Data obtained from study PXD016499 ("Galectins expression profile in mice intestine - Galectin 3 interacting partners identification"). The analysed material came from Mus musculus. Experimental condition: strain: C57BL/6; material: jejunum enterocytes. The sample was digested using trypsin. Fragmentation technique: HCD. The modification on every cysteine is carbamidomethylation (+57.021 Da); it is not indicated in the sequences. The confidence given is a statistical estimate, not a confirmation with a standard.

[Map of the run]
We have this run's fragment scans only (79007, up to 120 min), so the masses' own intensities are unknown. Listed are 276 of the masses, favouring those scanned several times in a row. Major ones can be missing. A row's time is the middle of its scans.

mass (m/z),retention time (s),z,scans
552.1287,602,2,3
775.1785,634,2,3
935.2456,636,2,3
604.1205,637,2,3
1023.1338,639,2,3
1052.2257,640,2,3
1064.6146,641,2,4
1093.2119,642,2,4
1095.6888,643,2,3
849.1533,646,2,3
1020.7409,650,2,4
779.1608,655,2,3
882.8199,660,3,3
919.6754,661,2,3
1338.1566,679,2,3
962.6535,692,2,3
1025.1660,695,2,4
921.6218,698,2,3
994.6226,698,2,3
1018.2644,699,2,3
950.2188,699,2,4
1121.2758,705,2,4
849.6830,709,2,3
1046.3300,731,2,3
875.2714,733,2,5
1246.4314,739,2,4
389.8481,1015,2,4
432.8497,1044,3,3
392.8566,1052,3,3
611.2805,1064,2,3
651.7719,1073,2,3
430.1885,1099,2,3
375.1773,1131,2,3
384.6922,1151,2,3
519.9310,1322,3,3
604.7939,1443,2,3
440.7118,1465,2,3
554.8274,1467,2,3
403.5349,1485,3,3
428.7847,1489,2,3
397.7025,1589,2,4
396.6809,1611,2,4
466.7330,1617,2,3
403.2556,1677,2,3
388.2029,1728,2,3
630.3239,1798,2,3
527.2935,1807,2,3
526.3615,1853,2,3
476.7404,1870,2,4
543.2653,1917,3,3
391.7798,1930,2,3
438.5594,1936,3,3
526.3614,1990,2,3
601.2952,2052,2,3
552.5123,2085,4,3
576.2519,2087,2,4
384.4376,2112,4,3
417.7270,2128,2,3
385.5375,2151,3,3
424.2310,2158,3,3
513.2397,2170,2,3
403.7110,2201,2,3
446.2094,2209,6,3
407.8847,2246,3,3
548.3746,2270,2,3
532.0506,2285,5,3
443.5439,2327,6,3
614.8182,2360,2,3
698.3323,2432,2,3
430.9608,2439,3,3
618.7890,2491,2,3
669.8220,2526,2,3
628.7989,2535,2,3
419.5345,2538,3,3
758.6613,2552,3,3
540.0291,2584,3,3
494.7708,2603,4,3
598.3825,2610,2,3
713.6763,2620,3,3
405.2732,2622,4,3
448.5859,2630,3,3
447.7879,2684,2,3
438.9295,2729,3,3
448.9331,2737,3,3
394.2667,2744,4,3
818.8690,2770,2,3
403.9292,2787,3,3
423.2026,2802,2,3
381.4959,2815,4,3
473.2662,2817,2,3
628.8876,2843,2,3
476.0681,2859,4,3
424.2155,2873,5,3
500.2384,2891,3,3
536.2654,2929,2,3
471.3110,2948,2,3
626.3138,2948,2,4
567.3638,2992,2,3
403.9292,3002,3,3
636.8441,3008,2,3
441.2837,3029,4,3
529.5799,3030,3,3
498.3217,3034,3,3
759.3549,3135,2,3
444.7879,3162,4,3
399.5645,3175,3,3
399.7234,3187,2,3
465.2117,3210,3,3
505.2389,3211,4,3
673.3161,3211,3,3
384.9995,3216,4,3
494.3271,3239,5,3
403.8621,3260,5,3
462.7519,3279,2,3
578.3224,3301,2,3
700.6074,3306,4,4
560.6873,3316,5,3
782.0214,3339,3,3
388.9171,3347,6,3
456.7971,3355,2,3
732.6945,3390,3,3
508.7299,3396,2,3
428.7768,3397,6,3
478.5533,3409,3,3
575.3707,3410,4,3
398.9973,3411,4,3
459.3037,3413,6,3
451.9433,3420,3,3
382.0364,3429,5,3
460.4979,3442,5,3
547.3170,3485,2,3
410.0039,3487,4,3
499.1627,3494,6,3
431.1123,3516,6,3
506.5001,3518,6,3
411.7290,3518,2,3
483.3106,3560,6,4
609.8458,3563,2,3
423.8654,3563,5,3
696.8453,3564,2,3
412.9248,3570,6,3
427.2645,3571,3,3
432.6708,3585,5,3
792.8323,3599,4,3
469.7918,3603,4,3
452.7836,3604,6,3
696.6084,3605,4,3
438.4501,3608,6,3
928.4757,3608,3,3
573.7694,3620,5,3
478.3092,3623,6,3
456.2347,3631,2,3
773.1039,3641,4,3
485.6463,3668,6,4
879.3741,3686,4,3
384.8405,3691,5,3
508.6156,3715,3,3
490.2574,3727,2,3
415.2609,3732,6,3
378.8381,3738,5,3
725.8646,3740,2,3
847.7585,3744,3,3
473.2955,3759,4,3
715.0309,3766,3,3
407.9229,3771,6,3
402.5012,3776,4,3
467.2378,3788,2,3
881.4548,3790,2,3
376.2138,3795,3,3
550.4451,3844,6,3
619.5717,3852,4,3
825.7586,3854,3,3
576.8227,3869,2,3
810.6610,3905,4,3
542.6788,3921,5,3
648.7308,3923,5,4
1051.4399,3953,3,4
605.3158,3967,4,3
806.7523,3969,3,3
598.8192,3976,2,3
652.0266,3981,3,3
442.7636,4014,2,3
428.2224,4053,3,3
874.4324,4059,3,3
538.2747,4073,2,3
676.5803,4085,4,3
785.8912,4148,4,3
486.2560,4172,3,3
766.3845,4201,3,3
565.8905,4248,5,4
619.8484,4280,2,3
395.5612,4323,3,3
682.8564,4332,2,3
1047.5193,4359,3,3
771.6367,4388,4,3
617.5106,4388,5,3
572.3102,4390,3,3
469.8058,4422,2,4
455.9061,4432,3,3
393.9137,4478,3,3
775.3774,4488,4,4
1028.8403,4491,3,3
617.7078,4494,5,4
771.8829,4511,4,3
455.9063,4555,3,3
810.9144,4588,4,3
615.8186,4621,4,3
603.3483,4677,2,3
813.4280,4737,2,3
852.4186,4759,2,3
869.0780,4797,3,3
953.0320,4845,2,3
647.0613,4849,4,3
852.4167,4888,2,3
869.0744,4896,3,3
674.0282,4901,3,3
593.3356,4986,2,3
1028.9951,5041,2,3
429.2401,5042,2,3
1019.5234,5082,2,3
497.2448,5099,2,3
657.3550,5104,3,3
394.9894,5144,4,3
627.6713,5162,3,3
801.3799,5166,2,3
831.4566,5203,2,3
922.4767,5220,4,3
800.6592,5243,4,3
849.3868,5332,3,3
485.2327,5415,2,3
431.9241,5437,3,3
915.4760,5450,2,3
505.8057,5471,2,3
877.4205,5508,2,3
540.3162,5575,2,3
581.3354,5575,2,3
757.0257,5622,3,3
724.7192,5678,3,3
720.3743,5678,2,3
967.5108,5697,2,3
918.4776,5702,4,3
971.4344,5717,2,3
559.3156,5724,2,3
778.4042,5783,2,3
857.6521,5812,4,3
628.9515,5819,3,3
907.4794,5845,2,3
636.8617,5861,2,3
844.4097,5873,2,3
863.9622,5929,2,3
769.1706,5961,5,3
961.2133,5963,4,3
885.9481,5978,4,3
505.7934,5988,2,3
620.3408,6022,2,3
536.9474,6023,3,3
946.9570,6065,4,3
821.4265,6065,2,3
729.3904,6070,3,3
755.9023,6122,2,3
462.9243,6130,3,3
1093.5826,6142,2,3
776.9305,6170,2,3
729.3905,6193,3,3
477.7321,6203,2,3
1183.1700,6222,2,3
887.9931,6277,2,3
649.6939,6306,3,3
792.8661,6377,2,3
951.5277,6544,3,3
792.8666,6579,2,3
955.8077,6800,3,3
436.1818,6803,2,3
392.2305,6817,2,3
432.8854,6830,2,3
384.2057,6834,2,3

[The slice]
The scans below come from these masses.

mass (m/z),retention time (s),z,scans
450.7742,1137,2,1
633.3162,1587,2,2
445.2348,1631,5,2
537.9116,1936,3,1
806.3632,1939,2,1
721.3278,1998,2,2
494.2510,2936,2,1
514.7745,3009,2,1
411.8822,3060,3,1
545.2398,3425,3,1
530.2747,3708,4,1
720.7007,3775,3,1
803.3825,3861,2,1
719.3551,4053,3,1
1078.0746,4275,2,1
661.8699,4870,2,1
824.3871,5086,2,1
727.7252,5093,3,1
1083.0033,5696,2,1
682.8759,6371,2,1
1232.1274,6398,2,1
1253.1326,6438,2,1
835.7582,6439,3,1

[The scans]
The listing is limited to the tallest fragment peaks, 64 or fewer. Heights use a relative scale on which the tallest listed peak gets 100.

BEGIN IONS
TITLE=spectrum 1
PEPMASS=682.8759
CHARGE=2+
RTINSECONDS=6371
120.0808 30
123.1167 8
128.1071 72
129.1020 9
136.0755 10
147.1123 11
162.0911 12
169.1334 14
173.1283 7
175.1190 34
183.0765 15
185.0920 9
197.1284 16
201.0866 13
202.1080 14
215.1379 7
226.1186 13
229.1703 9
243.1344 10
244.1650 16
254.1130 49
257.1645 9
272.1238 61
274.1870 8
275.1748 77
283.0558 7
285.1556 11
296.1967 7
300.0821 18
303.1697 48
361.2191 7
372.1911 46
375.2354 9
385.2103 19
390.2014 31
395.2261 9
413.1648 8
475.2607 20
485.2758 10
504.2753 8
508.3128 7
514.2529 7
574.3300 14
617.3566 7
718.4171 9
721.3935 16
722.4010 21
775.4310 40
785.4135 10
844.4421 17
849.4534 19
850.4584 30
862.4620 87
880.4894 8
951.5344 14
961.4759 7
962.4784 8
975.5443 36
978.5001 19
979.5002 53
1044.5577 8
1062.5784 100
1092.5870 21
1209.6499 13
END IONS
What each peak is:
| m/z | ion |
|---|---|
| 175.12 | y1 |
| 274.19 | y2 |
| 375.24 | y3 |
| 504.28 | y4 |
| 617.36 | y5 |
| 775.43 | y7 |
| 862.46 | y8 |
| 975.54 | y9 |
| 1062.58 | y10 |
| 1209.65 | y11 |
| 303.17 | b2 |
| 390.20 | b3 |
| 1044.56 | y10-H2O |
| 285.16 | b2-H2O |
| 372.19 | b3-H2O |
| 485.28 | b4-H2O |
| 128.11 | a1 |
| 275.17 | a2 |
| 197.13 | internal-TL-H2O |
| 215.14 | internal-TL |
| 243.13 | internal-LE |
| 120.08 | immonium F |
Peptide candidates:
  [+42.0106]-IFSLSGTLETVR (85%)
  anything else (15%)

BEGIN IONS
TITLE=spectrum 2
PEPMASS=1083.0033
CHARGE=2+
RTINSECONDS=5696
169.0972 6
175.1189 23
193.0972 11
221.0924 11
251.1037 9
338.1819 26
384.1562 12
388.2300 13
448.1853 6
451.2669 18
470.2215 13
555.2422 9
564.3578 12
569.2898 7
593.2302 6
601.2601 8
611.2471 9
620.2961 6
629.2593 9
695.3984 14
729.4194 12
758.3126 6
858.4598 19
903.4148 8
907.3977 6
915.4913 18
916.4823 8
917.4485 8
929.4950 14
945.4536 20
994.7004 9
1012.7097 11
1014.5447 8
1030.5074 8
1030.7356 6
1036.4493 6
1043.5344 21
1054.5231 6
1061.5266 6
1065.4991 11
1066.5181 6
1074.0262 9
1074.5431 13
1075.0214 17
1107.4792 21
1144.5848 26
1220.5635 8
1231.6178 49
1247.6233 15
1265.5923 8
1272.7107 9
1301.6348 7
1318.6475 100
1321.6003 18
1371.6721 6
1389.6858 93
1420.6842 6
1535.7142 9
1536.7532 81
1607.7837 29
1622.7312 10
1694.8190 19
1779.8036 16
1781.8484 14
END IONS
What each peak is:
| m/z | ion |
|---|---|
| 175.12 | y1 |
| 338.18 | y2 |
| 451.27 | y3 |
| 564.36 | y4 |
| 695.40 | y5 |
| 858.46 | y6 |
| 929.50 | y7 |
| 1043.53 | y8 |
| 1144.58 | y9 |
| 1231.62 | y10 |
| 1318.65 | y11 |
| 1389.69 | y12 |
| 1536.75 | y13 |
| 1607.78 | y14 |
| 1694.82 | y15 |
| 1781.85 | y16 |
| 221.09 | b2 |
| 384.16 | b3 |
| 629.26 | b6 |
| 1301.63 | y11-NH3 |
| 1371.67 | y12-H2O |
| 611.25 | b6-H2O |
| 758.31 | b7-H2O |
| 193.10 | a2 |
| 601.26 | a6 |
| 251.10 | internal-YS |
Peptide candidates:
  GYYSSAFASSTNAYMLIYR (99%)

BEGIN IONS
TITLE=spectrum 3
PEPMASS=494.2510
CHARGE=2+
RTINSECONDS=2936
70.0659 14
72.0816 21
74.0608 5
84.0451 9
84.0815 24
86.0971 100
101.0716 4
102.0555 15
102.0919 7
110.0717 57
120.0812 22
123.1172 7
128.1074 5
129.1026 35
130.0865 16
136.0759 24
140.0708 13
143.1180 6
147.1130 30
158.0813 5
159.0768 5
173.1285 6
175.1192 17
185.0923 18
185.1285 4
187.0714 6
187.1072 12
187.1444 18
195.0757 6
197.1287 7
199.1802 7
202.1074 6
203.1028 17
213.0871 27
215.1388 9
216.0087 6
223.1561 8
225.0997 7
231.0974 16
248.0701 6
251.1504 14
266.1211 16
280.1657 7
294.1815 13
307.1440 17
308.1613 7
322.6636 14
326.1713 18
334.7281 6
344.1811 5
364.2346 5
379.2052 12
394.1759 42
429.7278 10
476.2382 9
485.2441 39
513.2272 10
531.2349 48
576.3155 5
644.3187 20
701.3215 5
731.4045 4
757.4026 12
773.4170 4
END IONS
What each peak is:
| m/z | ion |
|---|---|
| 147.11 | y1 |
| 307.14 | y2 |
| 394.18 | y3 |
| 531.23 | y4 |
| 266.12 | y4^2+ |
| 644.32 | y5 |
| 322.66 | y5^2+ |
| 757.40 | y6 |
| 379.21 | y6^2+ |
| 429.73 | y7^2+ |
| 231.10 | b2 |
| 344.18 | b3 |
| 129.10 | y1-H2O |
| 130.09 | y1-NH3 |
| 513.23 | y4-H2O |
| 213.09 | b2-H2O |
| 326.17 | b3-H2O |
| 576.32 | b5-H2O |
| 102.06 | a1 |
| 203.10 | a2 |
| 485.24 | precursor-H2O^2+ |
| 187.14 | internal-TL-CO |
| 197.13 | internal-TL-H2O |
| 215.14 | internal-TL |
| 223.16 | internal-LH-CO |
| 225.10 | internal-HS |
| 248.07 | internal-SC |
| 251.15 | internal-LH |
| 364.23 | internal-LLH |
| 74.06 | immonium T |
| 84.05 | immonium E-H2O |
| 84.08 | immonium K-NH3 |
| 86.10 | immonium L/I |
| 110.07 | immonium H |
Peptide candidates:
  ETLLHSCK (99%)

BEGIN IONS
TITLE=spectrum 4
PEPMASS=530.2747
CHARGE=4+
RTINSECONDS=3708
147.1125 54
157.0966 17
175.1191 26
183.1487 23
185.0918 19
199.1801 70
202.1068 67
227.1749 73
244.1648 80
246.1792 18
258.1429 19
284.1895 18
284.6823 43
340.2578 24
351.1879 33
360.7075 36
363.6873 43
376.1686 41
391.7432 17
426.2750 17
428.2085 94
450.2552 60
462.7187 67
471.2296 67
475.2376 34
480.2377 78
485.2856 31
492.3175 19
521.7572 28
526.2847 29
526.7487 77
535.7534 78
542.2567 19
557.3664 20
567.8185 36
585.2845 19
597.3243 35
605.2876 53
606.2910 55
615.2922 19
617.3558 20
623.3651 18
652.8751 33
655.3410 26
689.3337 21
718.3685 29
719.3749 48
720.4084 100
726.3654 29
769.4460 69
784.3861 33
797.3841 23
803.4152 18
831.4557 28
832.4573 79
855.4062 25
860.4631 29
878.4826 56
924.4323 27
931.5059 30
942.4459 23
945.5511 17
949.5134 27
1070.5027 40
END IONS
What each peak is:
| m/z | ion |
|---|---|
| 147.11 | y1 |
| 246.18 | y2 |
| 492.32 | y4 |
| 623.37 | y5 |
| 720.41 | y6 |
| 360.71 | y6^2+ |
| 878.48 | y8 |
| 949.51 | y9 |
| 351.19 | b3 |
| 450.26 | b4 |
| 597.32 | b5 |
| 726.37 | b6 |
| 363.69 | b6^2+ |
| 855.41 | b7 |
| 428.21 | b7^2+ |
| 942.45 | b8 |
| 1070.50 | b9 |
| 535.75 | b9^2+ |
| 585.28 | b10^2+ |
| 860.46 | y8-H2O |
| 931.51 | y9-H2O |
| 924.43 | b8-H2O |
| 462.72 | b8-H2O^2+ |
| 526.75 | b9-H2O^2+ |
| 376.17 | internal-PMF |
| 475.24 | internal-PMFV |
Peptide candidates:
  RGHVFEESQVAGTPMFVVK (99%)

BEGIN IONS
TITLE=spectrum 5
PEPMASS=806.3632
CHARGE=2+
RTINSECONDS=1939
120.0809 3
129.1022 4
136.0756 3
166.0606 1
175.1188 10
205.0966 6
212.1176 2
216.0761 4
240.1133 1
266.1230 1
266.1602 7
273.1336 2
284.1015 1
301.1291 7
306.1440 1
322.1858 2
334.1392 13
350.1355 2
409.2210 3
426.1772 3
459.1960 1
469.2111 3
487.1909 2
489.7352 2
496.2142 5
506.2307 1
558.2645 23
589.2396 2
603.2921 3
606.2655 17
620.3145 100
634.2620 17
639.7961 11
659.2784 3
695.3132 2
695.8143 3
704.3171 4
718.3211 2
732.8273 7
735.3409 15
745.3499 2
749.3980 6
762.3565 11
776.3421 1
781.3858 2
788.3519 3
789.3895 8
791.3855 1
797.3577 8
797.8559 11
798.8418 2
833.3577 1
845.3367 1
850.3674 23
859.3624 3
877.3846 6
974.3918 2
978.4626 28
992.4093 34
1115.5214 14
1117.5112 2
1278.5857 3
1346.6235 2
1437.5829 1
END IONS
What each peak is:
| m/z | ion |
|---|---|
| 175.12 | y1 |
| 322.19 | y2 |
| 409.22 | y3 |
| 620.31 | y5 |
| 735.34 | y6 |
| 850.37 | y7 |
| 978.46 | y8 |
| 489.74 | y8^2+ |
| 1115.52 | y9 |
| 558.26 | y9^2+ |
| 1278.59 | y10 |
| 639.80 | y10^2+ |
| 704.32 | y11^2+ |
| 732.83 | y12^2+ |
| 205.10 | b2 |
| 334.14 | b3 |
| 634.26 | b5 |
| 762.36 | b6 |
| 877.38 | b7 |
| 992.41 | b8 |
| 506.23 | y4-NH3 |
| 603.29 | y5-NH3 |
| 718.32 | y6-NH3 |
| 695.31 | y11-H2O^2+ |
| 974.39 | b8-H2O |
| 306.14 | a3 |
| 606.27 | a5 |
| 797.36 | precursor-H2O^2+ |
| 797.86 | precursor-NH3^2+ |
| 266.16 | internal-HK |
| 273.13 | internal-YH-CO |
| 301.13 | internal-YH |
| 350.14 | internal-GEY |
| 487.19 | internal-GEYH |
| 496.21 | internal-HKDD |
| 120.08 | immonium F |
| 136.08 | immonium Y |
| 695.81 | y11-H2O^2+ M+1 |
Peptide candidates:
  FGEYHKDDPNSFR (99%)

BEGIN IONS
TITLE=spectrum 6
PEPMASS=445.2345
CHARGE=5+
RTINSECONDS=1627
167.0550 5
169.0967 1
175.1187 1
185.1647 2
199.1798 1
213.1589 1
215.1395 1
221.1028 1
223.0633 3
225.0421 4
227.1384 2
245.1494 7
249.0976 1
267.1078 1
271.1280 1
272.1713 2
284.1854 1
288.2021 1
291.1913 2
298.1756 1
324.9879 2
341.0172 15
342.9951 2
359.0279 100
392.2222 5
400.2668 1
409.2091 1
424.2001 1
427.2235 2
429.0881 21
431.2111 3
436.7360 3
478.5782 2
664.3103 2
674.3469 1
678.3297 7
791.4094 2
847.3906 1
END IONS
What each peak is:
| m/z | ion |
|---|---|
| 175.12 | y1 |
| 272.17 | y2 |
| 400.27 | y3 |
| 478.58 | y13^3+ |
| 267.11 | b2 |
| 249.10 | b2-H2O |
Peptide candidates:
  EHGPVGLVHVGAHTNTTDKPR (90%)

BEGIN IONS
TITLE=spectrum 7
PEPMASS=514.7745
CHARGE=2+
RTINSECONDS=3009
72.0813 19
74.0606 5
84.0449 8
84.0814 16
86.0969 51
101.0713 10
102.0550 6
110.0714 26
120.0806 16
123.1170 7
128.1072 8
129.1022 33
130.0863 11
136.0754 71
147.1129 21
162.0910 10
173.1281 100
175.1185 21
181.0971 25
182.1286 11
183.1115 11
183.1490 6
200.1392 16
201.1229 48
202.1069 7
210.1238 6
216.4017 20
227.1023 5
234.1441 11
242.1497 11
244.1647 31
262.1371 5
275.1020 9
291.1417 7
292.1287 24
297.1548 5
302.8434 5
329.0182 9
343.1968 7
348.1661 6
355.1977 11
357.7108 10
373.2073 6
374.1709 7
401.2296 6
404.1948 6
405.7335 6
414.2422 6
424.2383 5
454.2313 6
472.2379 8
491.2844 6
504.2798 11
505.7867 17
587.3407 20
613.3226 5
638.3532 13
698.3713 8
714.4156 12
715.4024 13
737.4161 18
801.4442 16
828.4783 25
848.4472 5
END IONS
What each peak is:
| m/z | ion |
|---|---|
| 147.11 | y1 |
| 234.14 | y2 |
| 491.28 | y5 |
| 638.35 | y6 |
| 737.42 | y7 |
| 292.13 | b2 |
| 129.10 | y1-H2O |
| 130.09 | y1-NH3 |
| 848.45 | y8-NH3 |
| 424.24 | y8-H2O^2+ |
| 275.10 | b2-NH3 |
| 374.17 | b3-NH3 |
| 72.08 | immonium V |
| 84.04 | immonium Q-NH3 |
| 84.08 | immonium K-NH3 |
| 101.07 | immonium Q |
| 120.08 | immonium F |
| 136.08 | immonium Y |
Peptide candidates:
  YQVFSAVSK (99%)
Likely co-fragmented peptide: TVIQTLEPK (2+, m/z 514.80): b2 201.12, y2 244.16, y3 373.21, y5 587.34, y6 715.40, y7 828.48

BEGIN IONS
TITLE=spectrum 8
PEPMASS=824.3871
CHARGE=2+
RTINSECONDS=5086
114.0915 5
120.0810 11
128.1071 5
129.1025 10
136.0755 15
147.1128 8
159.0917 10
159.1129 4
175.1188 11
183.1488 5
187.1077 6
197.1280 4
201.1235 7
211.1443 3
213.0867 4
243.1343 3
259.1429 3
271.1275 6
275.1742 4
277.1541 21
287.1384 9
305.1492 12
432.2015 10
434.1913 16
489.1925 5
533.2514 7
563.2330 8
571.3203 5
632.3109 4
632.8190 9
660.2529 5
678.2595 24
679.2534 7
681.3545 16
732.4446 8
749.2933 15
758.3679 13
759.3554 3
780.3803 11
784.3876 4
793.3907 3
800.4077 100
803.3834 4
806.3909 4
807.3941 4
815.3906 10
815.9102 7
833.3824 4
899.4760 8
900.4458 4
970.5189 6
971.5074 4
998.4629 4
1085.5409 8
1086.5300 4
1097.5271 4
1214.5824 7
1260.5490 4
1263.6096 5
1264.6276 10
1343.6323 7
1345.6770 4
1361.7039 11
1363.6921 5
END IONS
What each peak is:
| m/z | ion |
|---|---|
| 175.12 | y1 |
| 432.20 | y3 |
| 533.25 | y4 |
| 800.41 | y7 |
| 899.48 | y8 |
| 970.52 | y9 |
| 1085.54 | y10 |
| 1214.58 | y11 |
| 1343.63 | y12 |
| 305.15 | b2 |
| 434.19 | b3 |
| 563.23 | b4 |
| 678.26 | b5 |
| 749.29 | b6 |
| 287.14 | b2-H2O |
| 660.25 | b5-H2O |
| 114.09 | a1 |
| 277.15 | a2 |
| 197.13 | internal-VP |
| 136.08 | immonium Y |
Peptide candidates:
  [+42.0106]-VYEEDAVPGLTPCR (90%)

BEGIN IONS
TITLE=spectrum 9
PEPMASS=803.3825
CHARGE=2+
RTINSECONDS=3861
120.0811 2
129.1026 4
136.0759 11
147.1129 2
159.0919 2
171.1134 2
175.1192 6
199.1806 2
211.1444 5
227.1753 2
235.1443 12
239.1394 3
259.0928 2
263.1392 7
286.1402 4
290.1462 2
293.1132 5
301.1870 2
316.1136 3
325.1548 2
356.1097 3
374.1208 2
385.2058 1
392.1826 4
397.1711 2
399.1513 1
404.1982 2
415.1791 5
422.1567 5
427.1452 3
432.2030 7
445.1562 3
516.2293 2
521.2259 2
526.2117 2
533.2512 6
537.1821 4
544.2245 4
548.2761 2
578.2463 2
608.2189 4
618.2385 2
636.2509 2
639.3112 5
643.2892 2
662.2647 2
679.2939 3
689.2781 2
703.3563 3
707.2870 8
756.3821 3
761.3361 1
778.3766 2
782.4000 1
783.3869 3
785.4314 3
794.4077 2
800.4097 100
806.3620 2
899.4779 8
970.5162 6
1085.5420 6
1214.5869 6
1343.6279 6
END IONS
Relative to scan 8, this peptide measures about 42.01 Da lighter. Recurring here: that scan's y3, y4, y7, y8, y9, y10, y11 and y12. Shifted by that mass: that scan's b2 to 263.14, b3 to 392.18, b4 to 521.23, b5 to 636.25, b6 to 707.29.
What each peak is:
| m/z | ion |
|---|---|
| 175.12 | y1 |
| 432.20 | y3 |
| 533.25 | y4 |
| 703.36 | y6 |
| 800.41 | y7 |
| 899.48 | y8 |
| 970.52 | y9 |
| 1085.54 | y10 |
| 1214.59 | y11 |
| 1343.63 | y12 |
| 263.14 | b2 |
| 392.18 | b3 |
| 521.23 | b4 |
| 636.25 | b5 |
| 707.29 | b6 |
| 806.36 | b7 |
| 415.18 | y3-NH3 |
| 516.23 | y4-NH3 |
| 782.40 | y7-H2O |
| 783.39 | y7-NH3 |
| 618.24 | b5-H2O |
| 689.28 | b6-H2O |
| 235.14 | a2 |
| 679.29 | a6 |
| 171.11 | internal-AV |
| 259.09 | internal-EE |
| 286.14 | internal-DAV |
| 293.11 | internal-YE |
| 316.11 | internal-EDA |
| 356.11 | internal-EED-H2O |
| 374.12 | internal-EED |
| 422.16 | internal-YEE |
| 445.16 | internal-EEDA |
| 537.18 | internal-YEED |
| 136.08 | immonium Y |
Peptide candidates:
  VYEEDAVPGLTPCR (99%)

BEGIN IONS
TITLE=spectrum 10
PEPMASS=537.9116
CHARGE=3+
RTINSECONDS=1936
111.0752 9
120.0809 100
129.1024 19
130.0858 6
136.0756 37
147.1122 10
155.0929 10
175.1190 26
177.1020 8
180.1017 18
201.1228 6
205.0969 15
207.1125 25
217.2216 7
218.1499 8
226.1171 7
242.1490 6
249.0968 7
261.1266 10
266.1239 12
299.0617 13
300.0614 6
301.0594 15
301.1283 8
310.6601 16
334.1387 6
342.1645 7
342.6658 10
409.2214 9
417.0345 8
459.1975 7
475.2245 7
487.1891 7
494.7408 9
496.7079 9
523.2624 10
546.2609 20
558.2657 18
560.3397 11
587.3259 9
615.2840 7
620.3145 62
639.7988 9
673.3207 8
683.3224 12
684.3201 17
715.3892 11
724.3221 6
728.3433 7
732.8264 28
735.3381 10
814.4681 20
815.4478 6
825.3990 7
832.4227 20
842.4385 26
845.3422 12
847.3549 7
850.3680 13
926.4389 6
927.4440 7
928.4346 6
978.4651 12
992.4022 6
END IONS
Same neutral mass as scan 5, in a different charge state and at about the same time. The peaks in common include that scan's y3, y5, y6, y7, y8, y9^2+, y10^2+ and y12^2+.
What each peak is:
| m/z | ion |
|---|---|
| 175.12 | y1 |
| 409.22 | y3 |
| 523.26 | y4 |
| 620.31 | y5 |
| 310.66 | y5^2+ |
| 735.34 | y6 |
| 850.37 | y7 |
| 978.47 | y8 |
| 558.27 | y9^2+ |
| 639.80 | y10^2+ |
| 732.83 | y12^2+ |
| 205.10 | b2 |
| 334.14 | b3 |
| 992.40 | b8 |
| 496.71 | b8^2+ |
| 724.32 | y12-NH3^2+ |
| 177.10 | a2 |
| 301.13 | internal-YH |
| 487.19 | internal-GEYH |
| 120.08 | immonium F |
| 136.08 | immonium Y |
Peptide candidates:
  FGEYHKDDPNSFR (99%)
Likely co-fragmented peptide: HQAFEAELHANADR (3+, m/z 536.92): b2 266.12, y4 475.22, y5 546.26, y6 683.32, b8 926.44

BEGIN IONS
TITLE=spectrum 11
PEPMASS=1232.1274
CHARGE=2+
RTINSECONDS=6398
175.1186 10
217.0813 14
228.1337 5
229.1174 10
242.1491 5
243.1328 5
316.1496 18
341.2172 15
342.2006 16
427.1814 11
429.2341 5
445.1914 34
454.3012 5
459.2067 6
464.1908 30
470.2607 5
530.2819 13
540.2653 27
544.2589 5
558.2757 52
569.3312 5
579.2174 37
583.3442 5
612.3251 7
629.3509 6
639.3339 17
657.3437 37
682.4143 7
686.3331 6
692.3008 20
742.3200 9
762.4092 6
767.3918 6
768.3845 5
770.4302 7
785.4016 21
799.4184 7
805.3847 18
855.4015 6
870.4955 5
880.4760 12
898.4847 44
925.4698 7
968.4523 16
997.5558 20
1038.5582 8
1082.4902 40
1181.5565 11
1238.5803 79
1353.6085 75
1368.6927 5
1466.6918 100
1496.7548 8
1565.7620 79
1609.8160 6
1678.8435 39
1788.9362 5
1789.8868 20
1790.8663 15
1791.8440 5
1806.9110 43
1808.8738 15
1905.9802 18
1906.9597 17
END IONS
What each peak is:
| m/z | ion |
|---|---|
| 175.12 | y1 |
| 464.19 | y3 |
| 579.22 | y4 |
| 692.30 | y5 |
| 805.38 | y6 |
| 968.45 | y7 |
| 1082.49 | y8 |
| 1181.56 | y9 |
| 1238.58 | y10 |
| 1353.61 | y11 |
| 1466.69 | y12 |
| 1565.76 | y13 |
| 1678.84 | y14 |
| 1806.91 | y15 |
| 1905.98 | y16 |
| 217.08 | b2 |
| 316.15 | b3 |
| 445.19 | b4 |
| 558.28 | b5 |
| 657.34 | b6 |
| 785.40 | b7 |
| 898.48 | b8 |
| 997.56 | b9 |
| 1789.89 | y15-NH3 |
| 427.18 | b4-H2O |
| 540.27 | b5-H2O |
| 639.33 | b6-H2O |
| 767.39 | b7-H2O |
| 880.48 | b8-H2O |
| 530.28 | a5 |
| 629.35 | a6 |
| 870.50 | a8 |
| 228.13 | internal-VQ |
| 229.12 | internal-EV |
| 242.15 | internal-QL |
| 243.13 | internal-EL |
| 341.22 | internal-LVQ |
| 342.20 | internal-VEL |
| 454.30 | internal-LVQL |
| 470.26 | internal-ELVQ |
Peptide candidates:
  SEVELVQLVIDGVNYLIDCER (99%)

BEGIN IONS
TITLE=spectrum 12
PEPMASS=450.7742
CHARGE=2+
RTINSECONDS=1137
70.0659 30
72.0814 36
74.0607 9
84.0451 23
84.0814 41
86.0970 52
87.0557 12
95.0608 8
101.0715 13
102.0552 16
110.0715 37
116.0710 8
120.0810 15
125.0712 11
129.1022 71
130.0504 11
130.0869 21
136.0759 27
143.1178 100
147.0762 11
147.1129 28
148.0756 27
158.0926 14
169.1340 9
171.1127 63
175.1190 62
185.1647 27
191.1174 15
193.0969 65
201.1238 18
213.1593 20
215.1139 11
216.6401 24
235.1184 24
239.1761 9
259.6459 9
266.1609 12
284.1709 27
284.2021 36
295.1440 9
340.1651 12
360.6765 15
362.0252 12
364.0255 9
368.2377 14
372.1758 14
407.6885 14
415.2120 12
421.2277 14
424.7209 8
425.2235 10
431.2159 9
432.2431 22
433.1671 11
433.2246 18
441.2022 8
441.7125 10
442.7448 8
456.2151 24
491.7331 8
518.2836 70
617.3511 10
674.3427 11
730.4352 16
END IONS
What each peak is:
| m/z | ion |
|---|---|
| 147.11 | y1 |
| 284.17 | y2 |
| 421.23 | y3 |
| 518.28 | y4 |
| 259.65 | y4^2+ |
| 617.35 | y5 |
| 730.44 | y6 |
| 171.11 | b2 |
| 129.10 | y1-H2O |
| 130.09 | y1-NH3 |
| 266.16 | y2-H2O |
| 143.12 | a2 |
| 372.18 | internal-PHH |
| 70.07 | immonium P |
| 72.08 | immonium V |
| 84.08 | immonium K-NH3 |
| 86.10 | immonium L/I |
| 110.07 | immonium H |
Peptide candidates:
  AVLVPHHK (99%)

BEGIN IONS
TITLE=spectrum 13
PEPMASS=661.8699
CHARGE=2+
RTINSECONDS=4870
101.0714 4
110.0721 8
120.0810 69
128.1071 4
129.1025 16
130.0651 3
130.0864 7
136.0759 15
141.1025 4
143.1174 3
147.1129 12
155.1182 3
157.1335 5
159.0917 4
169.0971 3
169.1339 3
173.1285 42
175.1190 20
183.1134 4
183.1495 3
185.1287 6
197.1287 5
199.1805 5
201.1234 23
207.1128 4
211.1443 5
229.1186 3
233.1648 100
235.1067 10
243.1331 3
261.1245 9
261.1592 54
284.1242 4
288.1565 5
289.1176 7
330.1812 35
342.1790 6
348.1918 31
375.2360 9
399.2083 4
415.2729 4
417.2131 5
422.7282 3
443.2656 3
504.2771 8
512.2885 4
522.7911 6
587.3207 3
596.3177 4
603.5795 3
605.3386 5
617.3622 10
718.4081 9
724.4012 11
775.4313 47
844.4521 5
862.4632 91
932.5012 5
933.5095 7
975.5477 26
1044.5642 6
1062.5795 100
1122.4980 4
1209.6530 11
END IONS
Compared with scan 1, this peptide measures about 42.01 Da lighter. Shared peaks include that scan's y3, y4, y5, y7, y8, y9, y10 and y11. Moved by the same mass: that scan's b2 to 261.16, b3 to 348.19.
What each peak is:
| m/z | ion |
|---|---|
| 175.12 | y1 |
| 375.24 | y3 |
| 504.28 | y4 |
| 617.36 | y5 |
| 718.41 | y6 |
| 775.43 | y7 |
| 862.46 | y8 |
| 975.55 | y9 |
| 1062.58 | y10 |
| 1209.65 | y11 |
| 261.16 | b2 |
| 348.19 | b3 |
| 844.45 | y8-H2O |
| 422.73 | y8-H2O^2+ |
| 1044.56 | y10-H2O |
| 522.79 | y10-H2O^2+ |
| 596.32 | y11-H2O^2+ |
| 330.18 | b3-H2O |
| 443.27 | b4-H2O |
| 587.32 | b6-H2O |
| 233.16 | a2 |
| 173.13 | internal-SL-CO |
| 183.11 | internal-SL-H2O |
| 201.12 | internal-SL |
| 207.11 | internal-FS-CO |
| 235.11 | internal-FS |
| 243.13 | internal-LE |
| 288.16 | internal-SLS |
| 120.08 | immonium F |
Peptide candidates:
  IFSLSGTLETVR (99%)

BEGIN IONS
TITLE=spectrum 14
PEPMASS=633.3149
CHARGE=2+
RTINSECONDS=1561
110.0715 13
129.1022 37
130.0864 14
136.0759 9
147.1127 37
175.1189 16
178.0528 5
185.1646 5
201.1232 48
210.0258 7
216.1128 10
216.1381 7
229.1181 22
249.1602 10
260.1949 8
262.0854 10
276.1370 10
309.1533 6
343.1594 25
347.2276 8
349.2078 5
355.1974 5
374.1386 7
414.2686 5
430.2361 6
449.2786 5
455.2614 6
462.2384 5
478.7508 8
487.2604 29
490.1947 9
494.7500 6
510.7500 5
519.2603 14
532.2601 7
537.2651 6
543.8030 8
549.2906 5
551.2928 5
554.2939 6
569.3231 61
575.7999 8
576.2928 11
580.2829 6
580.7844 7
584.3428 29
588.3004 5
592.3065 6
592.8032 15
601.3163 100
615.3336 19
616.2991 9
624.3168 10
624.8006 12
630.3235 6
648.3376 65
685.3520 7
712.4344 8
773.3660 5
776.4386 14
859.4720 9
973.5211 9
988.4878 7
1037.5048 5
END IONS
What each peak is:
| m/z | ion |
|---|---|
| 147.11 | y1 |
| 260.19 | y2 |
| 347.23 | y3 |
| 551.29 | y5 |
| 648.34 | y6 |
| 776.44 | y7 |
| 462.24 | y8^2+ |
| 1037.50 | y9 |
| 519.26 | y9^2+ |
| 575.80 | y10^2+ |
| 229.12 | b2 |
| 343.16 | b3 |
| 490.19 | b4 |
| 129.10 | y1-H2O |
| 130.09 | y1-NH3 |
| 584.34 | y6-CH4SO |
| 630.32 | y6-H2O |
| 712.43 | y7-CH4SO |
| 859.47 | y8-CH4SO |
| 430.24 | y8-CH4SO^2+ |
| 487.26 | y9-CH4SO^2+ |
| 510.75 | y9-NH3^2+ |
| 543.80 | y10-CH4SO^2+ |
| 554.29 | b5-CH4SO |
| 201.12 | a2 |
| 601.32 | precursor-CH4SO^2+ |
| 624.32 | precursor-H2O^2+ |
| 624.80 | precursor-NH3^2+ |
Peptide candidates:
  DLNM[+15.9949]KPGM[+15.9949]SLK (99%)

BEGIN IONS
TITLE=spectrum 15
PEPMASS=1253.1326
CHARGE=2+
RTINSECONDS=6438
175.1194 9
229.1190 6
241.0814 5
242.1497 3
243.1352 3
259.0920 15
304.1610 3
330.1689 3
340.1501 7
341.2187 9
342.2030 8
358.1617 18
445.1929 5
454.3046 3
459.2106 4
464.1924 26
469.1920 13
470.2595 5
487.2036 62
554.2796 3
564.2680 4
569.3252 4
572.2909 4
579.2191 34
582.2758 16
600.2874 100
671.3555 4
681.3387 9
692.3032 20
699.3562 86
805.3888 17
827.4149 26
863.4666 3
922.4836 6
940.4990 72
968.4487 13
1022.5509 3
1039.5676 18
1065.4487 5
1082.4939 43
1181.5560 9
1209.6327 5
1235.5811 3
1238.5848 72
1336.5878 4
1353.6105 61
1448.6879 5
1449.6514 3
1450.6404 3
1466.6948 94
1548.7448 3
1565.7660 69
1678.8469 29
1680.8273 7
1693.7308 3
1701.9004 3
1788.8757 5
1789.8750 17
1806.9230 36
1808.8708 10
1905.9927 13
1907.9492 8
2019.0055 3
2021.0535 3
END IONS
Relative to scan 11, the neutral mass is about 42.01 Da heavier. Recurring here: scan 11's y7, y8, y9, y10, y11, y12, y13 and y14. Moved by the same mass: that scan's b2 to 259.09, b3 to 358.16, b4 to 487.20, b5 to 600.29, b6 to 699.36.
What each peak is:
| m/z | ion |
|---|---|
| 175.12 | y1 |
| 304.16 | y2 |
| 464.19 | y3 |
| 579.22 | y4 |
| 692.30 | y5 |
| 805.39 | y6 |
| 968.45 | y7 |
| 1082.49 | y8 |
| 1181.56 | y9 |
| 1238.58 | y10 |
| 1353.61 | y11 |
| 1466.69 | y12 |
| 1565.77 | y13 |
| 1678.85 | y14 |
| 259.09 | b2 |
| 358.16 | b3 |
| 487.20 | b4 |
| 600.29 | b5 |
| 699.36 | b6 |
| 827.41 | b7 |
| 940.50 | b8 |
| 1039.57 | b9 |
| 1336.59 | y11-NH3 |
| 1448.69 | y12-H2O |
| 1548.74 | y13-NH3 |
| 1789.88 | y15-NH3 |
| 241.08 | b2-H2O |
| 340.15 | b3-H2O |
| 469.19 | b4-H2O |
| 582.28 | b5-H2O |
| 681.34 | b6-H2O |
| 922.48 | b8-H2O |
| 330.17 | a3 |
| 459.21 | a4 |
| 572.29 | a5 |
| 229.12 | internal-EV |
| 242.15 | internal-QL |
| 243.14 | internal-EL |
| 341.22 | internal-LVQ |
| 342.20 | internal-VEL |
| 454.30 | internal-LVQL |
| 470.26 | internal-ELVQ |
Peptide candidates:
  [+42.0106]-SEVELVQLVIDGVNYLIDCER (75%)
  anything else (25%)

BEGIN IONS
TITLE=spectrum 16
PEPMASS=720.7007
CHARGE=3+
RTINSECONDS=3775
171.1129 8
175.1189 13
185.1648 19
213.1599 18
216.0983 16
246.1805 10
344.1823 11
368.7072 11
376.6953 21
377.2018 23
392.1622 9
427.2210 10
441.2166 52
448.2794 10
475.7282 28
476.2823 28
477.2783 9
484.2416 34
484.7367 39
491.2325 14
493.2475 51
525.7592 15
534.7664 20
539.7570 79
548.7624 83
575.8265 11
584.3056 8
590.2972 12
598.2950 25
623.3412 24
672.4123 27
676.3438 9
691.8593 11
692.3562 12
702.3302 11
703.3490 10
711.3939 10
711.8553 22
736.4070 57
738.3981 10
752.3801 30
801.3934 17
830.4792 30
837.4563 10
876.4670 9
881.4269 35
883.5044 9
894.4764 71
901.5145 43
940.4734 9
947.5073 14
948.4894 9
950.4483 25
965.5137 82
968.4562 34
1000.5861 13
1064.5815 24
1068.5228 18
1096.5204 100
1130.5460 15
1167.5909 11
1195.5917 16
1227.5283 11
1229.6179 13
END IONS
What each peak is:
| m/z | ion |
|---|---|
| 246.18 | y2 |
| 736.41 | y6 |
| 368.71 | y6^2+ |
| 837.46 | y7 |
| 894.48 | y8 |
| 965.51 | y9 |
| 1064.58 | y10 |
| 377.20 | b3 |
| 623.34 | b5 |
| 752.38 | b6 |
| 376.70 | b6^2+ |
| 881.43 | b7 |
| 441.22 | b7^2+ |
| 968.46 | b8 |
| 484.74 | b8^2+ |
| 1096.52 | b9 |
| 548.76 | b9^2+ |
| 1195.59 | b10 |
| 598.30 | b10^2+ |
| 672.41 | y6-CH4SO |
| 830.48 | y8-CH4SO |
| 876.47 | y8-H2O |
| 901.51 | y9-CH4SO |
| 947.51 | y9-H2O |
| 948.49 | y9-NH3 |
| 1000.59 | y10-CH4SO |
| 950.45 | b8-H2O |
| 475.73 | b8-H2O^2+ |
| 539.76 | b9-H2O^2+ |
| 1068.52 | a9 |
| 1167.59 | a10 |
| 171.11 | internal-VA |
| 216.10 | internal-SQ |
| 392.16 | internal-PM[+15.9949]F |
| 491.23 | internal-PM[+15.9949]FV |
| 493.25 | internal-M[+15.9949]FVV |
| 590.30 | internal-PM[+15.9949]FVV |
Peptide candidates:
  [+26.0157]-RGHVFEESQVAGTPM[+15.9949]FVVK (75%)
  anything else (25%)

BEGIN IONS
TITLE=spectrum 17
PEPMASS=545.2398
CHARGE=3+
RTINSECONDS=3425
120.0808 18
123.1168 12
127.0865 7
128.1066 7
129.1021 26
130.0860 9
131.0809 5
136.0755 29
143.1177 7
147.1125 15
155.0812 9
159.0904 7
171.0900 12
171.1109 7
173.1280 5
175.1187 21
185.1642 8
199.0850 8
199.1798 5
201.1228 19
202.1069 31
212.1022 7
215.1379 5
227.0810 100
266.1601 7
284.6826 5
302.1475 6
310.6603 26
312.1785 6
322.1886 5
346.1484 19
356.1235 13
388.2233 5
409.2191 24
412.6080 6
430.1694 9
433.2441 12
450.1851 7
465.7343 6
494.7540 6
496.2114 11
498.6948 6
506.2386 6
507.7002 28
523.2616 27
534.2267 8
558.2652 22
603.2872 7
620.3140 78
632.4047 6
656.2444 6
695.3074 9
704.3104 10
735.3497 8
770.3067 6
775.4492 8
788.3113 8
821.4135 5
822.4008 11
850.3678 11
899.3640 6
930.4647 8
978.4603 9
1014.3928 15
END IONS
What each peak is: none
Peptide candidates: no reliable match

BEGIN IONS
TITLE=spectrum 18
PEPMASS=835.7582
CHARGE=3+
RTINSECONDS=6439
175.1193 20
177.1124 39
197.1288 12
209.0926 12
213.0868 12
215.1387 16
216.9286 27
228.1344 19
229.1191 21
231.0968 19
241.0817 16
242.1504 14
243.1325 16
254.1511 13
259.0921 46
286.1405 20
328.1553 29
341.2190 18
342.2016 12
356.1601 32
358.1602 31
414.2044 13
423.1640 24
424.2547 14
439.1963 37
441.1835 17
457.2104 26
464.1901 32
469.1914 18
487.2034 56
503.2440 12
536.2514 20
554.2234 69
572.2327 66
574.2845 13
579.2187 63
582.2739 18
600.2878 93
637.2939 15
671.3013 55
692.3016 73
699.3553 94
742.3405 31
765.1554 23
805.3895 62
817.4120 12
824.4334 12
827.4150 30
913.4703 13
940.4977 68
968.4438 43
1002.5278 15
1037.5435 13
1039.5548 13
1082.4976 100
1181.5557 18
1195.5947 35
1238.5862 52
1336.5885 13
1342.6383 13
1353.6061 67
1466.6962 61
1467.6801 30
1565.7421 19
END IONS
Relative to scan 11, this peptide measures about 42.01 Da heavier. The peaks in common include scan 11's y6, y7, y8, y9, y10, y11, y12 and y13. Moved by the same mass: scan 11's b2 to 259.09, b3 to 358.16, b4 to 487.20, b5 to 600.29, b6 to 699.36.
What each peak is:
| m/z | ion |
|---|---|
| 175.12 | y1 |
| 464.19 | y3 |
| 579.22 | y4 |
| 692.30 | y5 |
| 805.39 | y6 |
| 968.44 | y7 |
| 1082.50 | y8 |
| 1181.56 | y9 |
| 1238.59 | y10 |
| 1353.61 | y11 |
| 1466.70 | y12 |
| 1565.74 | y13 |
| 259.09 | b2 |
| 358.16 | b3 |
| 487.20 | b4 |
| 600.29 | b5 |
| 699.36 | b6 |
| 827.42 | b7 |
| 940.50 | b8 |
| 1039.55 | b9 |
| 1336.59 | y11-NH3 |
| 241.08 | b2-H2O |
| 469.19 | b4-H2O |
| 582.27 | b5-H2O |
| 231.10 | a2 |
| 215.14 | internal-EL-CO |
| 228.13 | internal-VQ |
| 229.12 | internal-EV |
| 242.15 | internal-QL |
| 243.13 | internal-EL |
| 286.14 | internal-IDG |
| 341.22 | internal-LVQ |
| 342.20 | internal-VEL |
Peptide candidates:
  [+42.0106]-SEVELVQLVIDGVNYLIDCER (70%)
  anything else (30%)

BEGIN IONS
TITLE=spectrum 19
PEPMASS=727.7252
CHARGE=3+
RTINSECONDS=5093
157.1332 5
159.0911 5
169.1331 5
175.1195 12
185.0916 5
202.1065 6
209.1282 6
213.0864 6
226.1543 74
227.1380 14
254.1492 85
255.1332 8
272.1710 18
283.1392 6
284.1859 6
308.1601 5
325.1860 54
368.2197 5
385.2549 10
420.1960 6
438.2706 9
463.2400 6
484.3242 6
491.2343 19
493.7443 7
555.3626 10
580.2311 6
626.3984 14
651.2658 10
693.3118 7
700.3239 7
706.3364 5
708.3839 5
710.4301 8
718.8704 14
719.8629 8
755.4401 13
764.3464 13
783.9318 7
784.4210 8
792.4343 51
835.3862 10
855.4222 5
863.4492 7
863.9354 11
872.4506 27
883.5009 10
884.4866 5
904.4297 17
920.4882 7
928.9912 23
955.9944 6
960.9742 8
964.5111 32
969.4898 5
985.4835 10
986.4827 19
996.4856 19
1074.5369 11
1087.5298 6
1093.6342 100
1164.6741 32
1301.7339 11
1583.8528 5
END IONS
What each peak is:
| m/z | ion |
|---|---|
| 175.12 | y1 |
| 272.17 | y2 |
| 385.25 | y3 |
| 484.32 | y4 |
| 555.36 | y5 |
| 626.40 | y6 |
| 755.44 | y7 |
| 883.50 | y8 |
| 1093.63 | y10 |
| 1164.67 | y11 |
| 1301.73 | y12 |
| 708.38 | y13^2+ |
| 1583.85 | y15 |
| 792.43 | y15^2+ |
| 872.45 | y16^2+ |
| 928.99 | y17^2+ |
| 964.51 | y18^2+ |
| 254.15 | b2 |
| 325.19 | b3 |
| 438.27 | b4 |
| 863.45 | y16-H2O^2+ |
| 863.94 | y16-NH3^2+ |
| 920.49 | y17-NH3^2+ |
| 955.99 | y18-NH3^2+ |
| 308.16 | b3-NH3 |
| 226.15 | a2 |
| 283.14 | internal-PAN |
| 420.20 | internal-PANH |
| 491.23 | internal-PANHA |
Peptide candidates:
  [+26.0157]-NLALCPANHAPLQEAAVIPR (80%)
  anything else (20%)

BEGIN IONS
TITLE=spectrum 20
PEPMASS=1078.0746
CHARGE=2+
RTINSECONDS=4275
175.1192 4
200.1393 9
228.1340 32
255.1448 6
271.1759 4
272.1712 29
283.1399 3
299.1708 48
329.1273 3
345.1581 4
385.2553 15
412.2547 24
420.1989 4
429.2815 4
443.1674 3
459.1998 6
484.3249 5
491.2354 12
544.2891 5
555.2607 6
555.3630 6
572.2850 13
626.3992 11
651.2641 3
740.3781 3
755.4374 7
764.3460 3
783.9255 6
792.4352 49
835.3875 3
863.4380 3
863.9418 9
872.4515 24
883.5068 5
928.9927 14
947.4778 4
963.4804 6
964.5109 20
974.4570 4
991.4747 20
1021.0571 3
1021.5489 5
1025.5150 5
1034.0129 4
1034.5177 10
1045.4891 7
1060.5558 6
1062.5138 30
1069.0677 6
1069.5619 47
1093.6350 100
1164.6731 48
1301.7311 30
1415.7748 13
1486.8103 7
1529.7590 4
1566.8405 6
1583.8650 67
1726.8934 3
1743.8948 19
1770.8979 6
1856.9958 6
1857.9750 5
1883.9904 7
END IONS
What each peak is:
| m/z | ion |
|---|---|
| 175.12 | y1 |
| 272.17 | y2 |
| 385.26 | y3 |
| 484.32 | y4 |
| 555.36 | y5 |
| 626.40 | y6 |
| 755.44 | y7 |
| 883.51 | y8 |
| 1093.64 | y10 |
| 1164.67 | y11 |
| 1301.73 | y12 |
| 1415.77 | y13 |
| 1486.81 | y14 |
| 1583.87 | y15 |
| 792.44 | y15^2+ |
| 1743.89 | y16 |
| 872.45 | y16^2+ |
| 928.99 | y17^2+ |
| 964.51 | y18^2+ |
| 1021.06 | y19^2+ |
| 228.13 | b2 |
| 299.17 | b3 |
| 412.25 | b4 |
| 572.29 | b5 |
| 740.38 | b7 |
| 991.47 | b9 |
| 1062.51 | b10 |
| 1529.76 | b14 |
| 1770.90 | b17 |
| 1883.99 | b18 |
| 255.14 | y2-NH3 |
| 1566.84 | y15-NH3 |
| 783.93 | y15-NH3^2+ |
| 863.44 | y16-H2O^2+ |
| 863.94 | y16-NH3^2+ |
| 555.26 | b5-NH3 |
| 974.46 | b9-NH3 |
| 1045.49 | b10-NH3 |
| 200.14 | a2 |
| 271.18 | a3 |
| 544.29 | a5 |
| 963.48 | a9 |
| 1034.52 | a10 |
| 1069.07 | precursor-H2O^2+ |
| 1069.56 | precursor-NH3^2+ |
| 283.14 | internal-PAN |
| 329.13 | internal-CPA |
| 345.16 | internal-ALC |
| 420.20 | internal-PANH |
| 443.17 | internal-CPAN |
| 491.24 | internal-PANHA |
Peptide candidates:
  NLALCPANHAPLQEAAVIPR (99%)

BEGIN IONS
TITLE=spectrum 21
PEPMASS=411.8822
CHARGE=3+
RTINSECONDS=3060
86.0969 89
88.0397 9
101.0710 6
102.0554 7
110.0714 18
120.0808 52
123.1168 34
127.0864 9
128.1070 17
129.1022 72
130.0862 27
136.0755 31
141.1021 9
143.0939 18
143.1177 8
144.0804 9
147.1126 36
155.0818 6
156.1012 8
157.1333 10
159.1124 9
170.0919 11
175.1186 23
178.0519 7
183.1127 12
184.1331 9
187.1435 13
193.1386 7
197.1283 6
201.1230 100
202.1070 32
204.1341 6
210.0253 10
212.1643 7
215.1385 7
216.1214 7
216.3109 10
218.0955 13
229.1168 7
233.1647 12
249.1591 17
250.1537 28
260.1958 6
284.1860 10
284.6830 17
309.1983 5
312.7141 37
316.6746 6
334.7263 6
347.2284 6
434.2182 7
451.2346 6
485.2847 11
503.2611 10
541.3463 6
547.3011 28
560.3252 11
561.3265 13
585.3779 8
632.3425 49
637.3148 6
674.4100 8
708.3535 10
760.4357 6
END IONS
Relative to scan 14, this peptide measures about 31.99 Da lighter. Recurring here: that scan's b2, y1, y2 and y3. Shifted by that mass, divided by the ion's charge: that scan's y9^2+ to 503.26.
What each peak is:
| m/z | ion |
|---|---|
| 147.11 | y1 |
| 260.20 | y2 |
| 347.23 | y3 |
| 632.34 | y6 |
| 316.67 | y6^2+ |
| 760.44 | y7 |
| 503.26 | y9^2+ |
| 229.12 | b2 |
| 129.10 | y1-H2O |
| 130.09 | y1-NH3 |
| 88.04 | a1 |
| 201.12 | a2 |
| 86.10 | immonium L/I |
Peptide candidates:
  DLNMKPGMSLK (99%)

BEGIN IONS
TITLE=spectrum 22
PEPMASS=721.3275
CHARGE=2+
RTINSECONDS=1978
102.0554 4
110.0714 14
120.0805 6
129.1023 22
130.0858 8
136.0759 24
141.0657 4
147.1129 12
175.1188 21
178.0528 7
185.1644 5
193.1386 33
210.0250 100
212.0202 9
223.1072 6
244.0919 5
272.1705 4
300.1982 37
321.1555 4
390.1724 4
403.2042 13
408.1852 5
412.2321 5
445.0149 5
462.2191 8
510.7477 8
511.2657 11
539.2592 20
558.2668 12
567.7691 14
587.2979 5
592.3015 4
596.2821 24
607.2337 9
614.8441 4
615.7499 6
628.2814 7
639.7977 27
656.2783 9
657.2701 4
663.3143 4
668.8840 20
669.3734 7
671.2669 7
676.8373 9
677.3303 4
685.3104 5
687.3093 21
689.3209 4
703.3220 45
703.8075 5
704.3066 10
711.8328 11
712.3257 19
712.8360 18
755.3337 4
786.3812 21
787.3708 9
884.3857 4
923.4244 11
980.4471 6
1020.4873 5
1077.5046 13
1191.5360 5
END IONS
What each peak is:
| m/z | ion |
|---|---|
| 175.12 | y1 |
| 558.27 | y4 |
| 687.31 | y5 |
| 786.38 | y6 |
| 923.42 | y7 |
| 462.22 | y7^2+ |
| 980.45 | y8 |
| 1077.50 | y9 |
| 539.26 | y9^2+ |
| 567.77 | y10^2+ |
| 1191.54 | y11 |
| 596.28 | y11^2+ |
| 639.80 | y12^2+ |
| 656.28 | b7 |
| 755.33 | b8 |
| 884.39 | b9 |
| 321.16 | y2-NH3 |
| 223.11 | a2 |
| 628.28 | a7 |
| 712.33 | precursor-H2O^2+ |
| 102.06 | immonium E |
| 110.07 | immonium H |
| 136.08 | immonium Y |
Peptide candidates:
  YSGGPGHVEGYYR (99%)

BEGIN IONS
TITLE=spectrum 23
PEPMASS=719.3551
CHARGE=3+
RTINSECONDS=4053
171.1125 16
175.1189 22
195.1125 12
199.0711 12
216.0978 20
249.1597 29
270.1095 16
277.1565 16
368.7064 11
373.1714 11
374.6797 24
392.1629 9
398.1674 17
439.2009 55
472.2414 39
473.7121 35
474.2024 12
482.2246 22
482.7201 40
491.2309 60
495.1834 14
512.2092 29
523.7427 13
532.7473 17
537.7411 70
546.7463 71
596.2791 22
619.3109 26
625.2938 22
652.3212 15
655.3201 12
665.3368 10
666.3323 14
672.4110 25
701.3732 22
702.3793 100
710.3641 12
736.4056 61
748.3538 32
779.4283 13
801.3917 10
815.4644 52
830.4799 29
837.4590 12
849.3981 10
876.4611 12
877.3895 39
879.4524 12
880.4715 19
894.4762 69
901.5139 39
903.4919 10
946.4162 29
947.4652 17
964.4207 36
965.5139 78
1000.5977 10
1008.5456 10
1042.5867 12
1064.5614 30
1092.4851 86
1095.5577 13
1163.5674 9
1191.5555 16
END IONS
What each peak is: none
Peptide candidates: unidentified

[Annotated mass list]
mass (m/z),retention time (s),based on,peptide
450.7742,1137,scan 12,AVLVPHHK
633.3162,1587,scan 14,DLNM[+15.9949]KPGM[+15.9949]SLK
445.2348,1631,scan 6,EHGPVGLVHVGAHTNTTDKPR
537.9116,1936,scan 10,FGEYHKDDPNSFR
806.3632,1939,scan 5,FGEYHKDDPNSFR
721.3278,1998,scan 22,YSGGPGHVEGYYR
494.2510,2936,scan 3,ETLLHSCK
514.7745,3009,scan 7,YQVFSAVSK
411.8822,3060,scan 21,DLNMKPGMSLK
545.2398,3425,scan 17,unknown
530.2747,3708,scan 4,RGHVFEESQVAGTPMFVVK
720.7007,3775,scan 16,[+26.0157]-RGHVFEESQVAGTPM[+15.9949]FVVK (uncertain)
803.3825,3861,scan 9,VYEEDAVPGLTPCR
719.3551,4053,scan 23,unknown
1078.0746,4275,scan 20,NLALCPANHAPLQEAAVIPR
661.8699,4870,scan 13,IFSLSGTLETVR
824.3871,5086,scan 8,[+42.0106]-VYEEDAVPGLTPCR
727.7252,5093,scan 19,[+26.0157]-NLALCPANHAPLQEAAVIPR (uncertain)
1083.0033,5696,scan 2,GYYSSAFASSTNAYMLIYR
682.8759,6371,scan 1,[+42.0106]-IFSLSGTLETVR
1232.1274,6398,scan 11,SEVELVQLVIDGVNYLIDCER
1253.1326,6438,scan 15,[+42.0106]-SEVELVQLVIDGVNYLIDCER (uncertain)
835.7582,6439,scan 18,[+42.0106]-SEVELVQLVIDGVNYLIDCER (uncertain)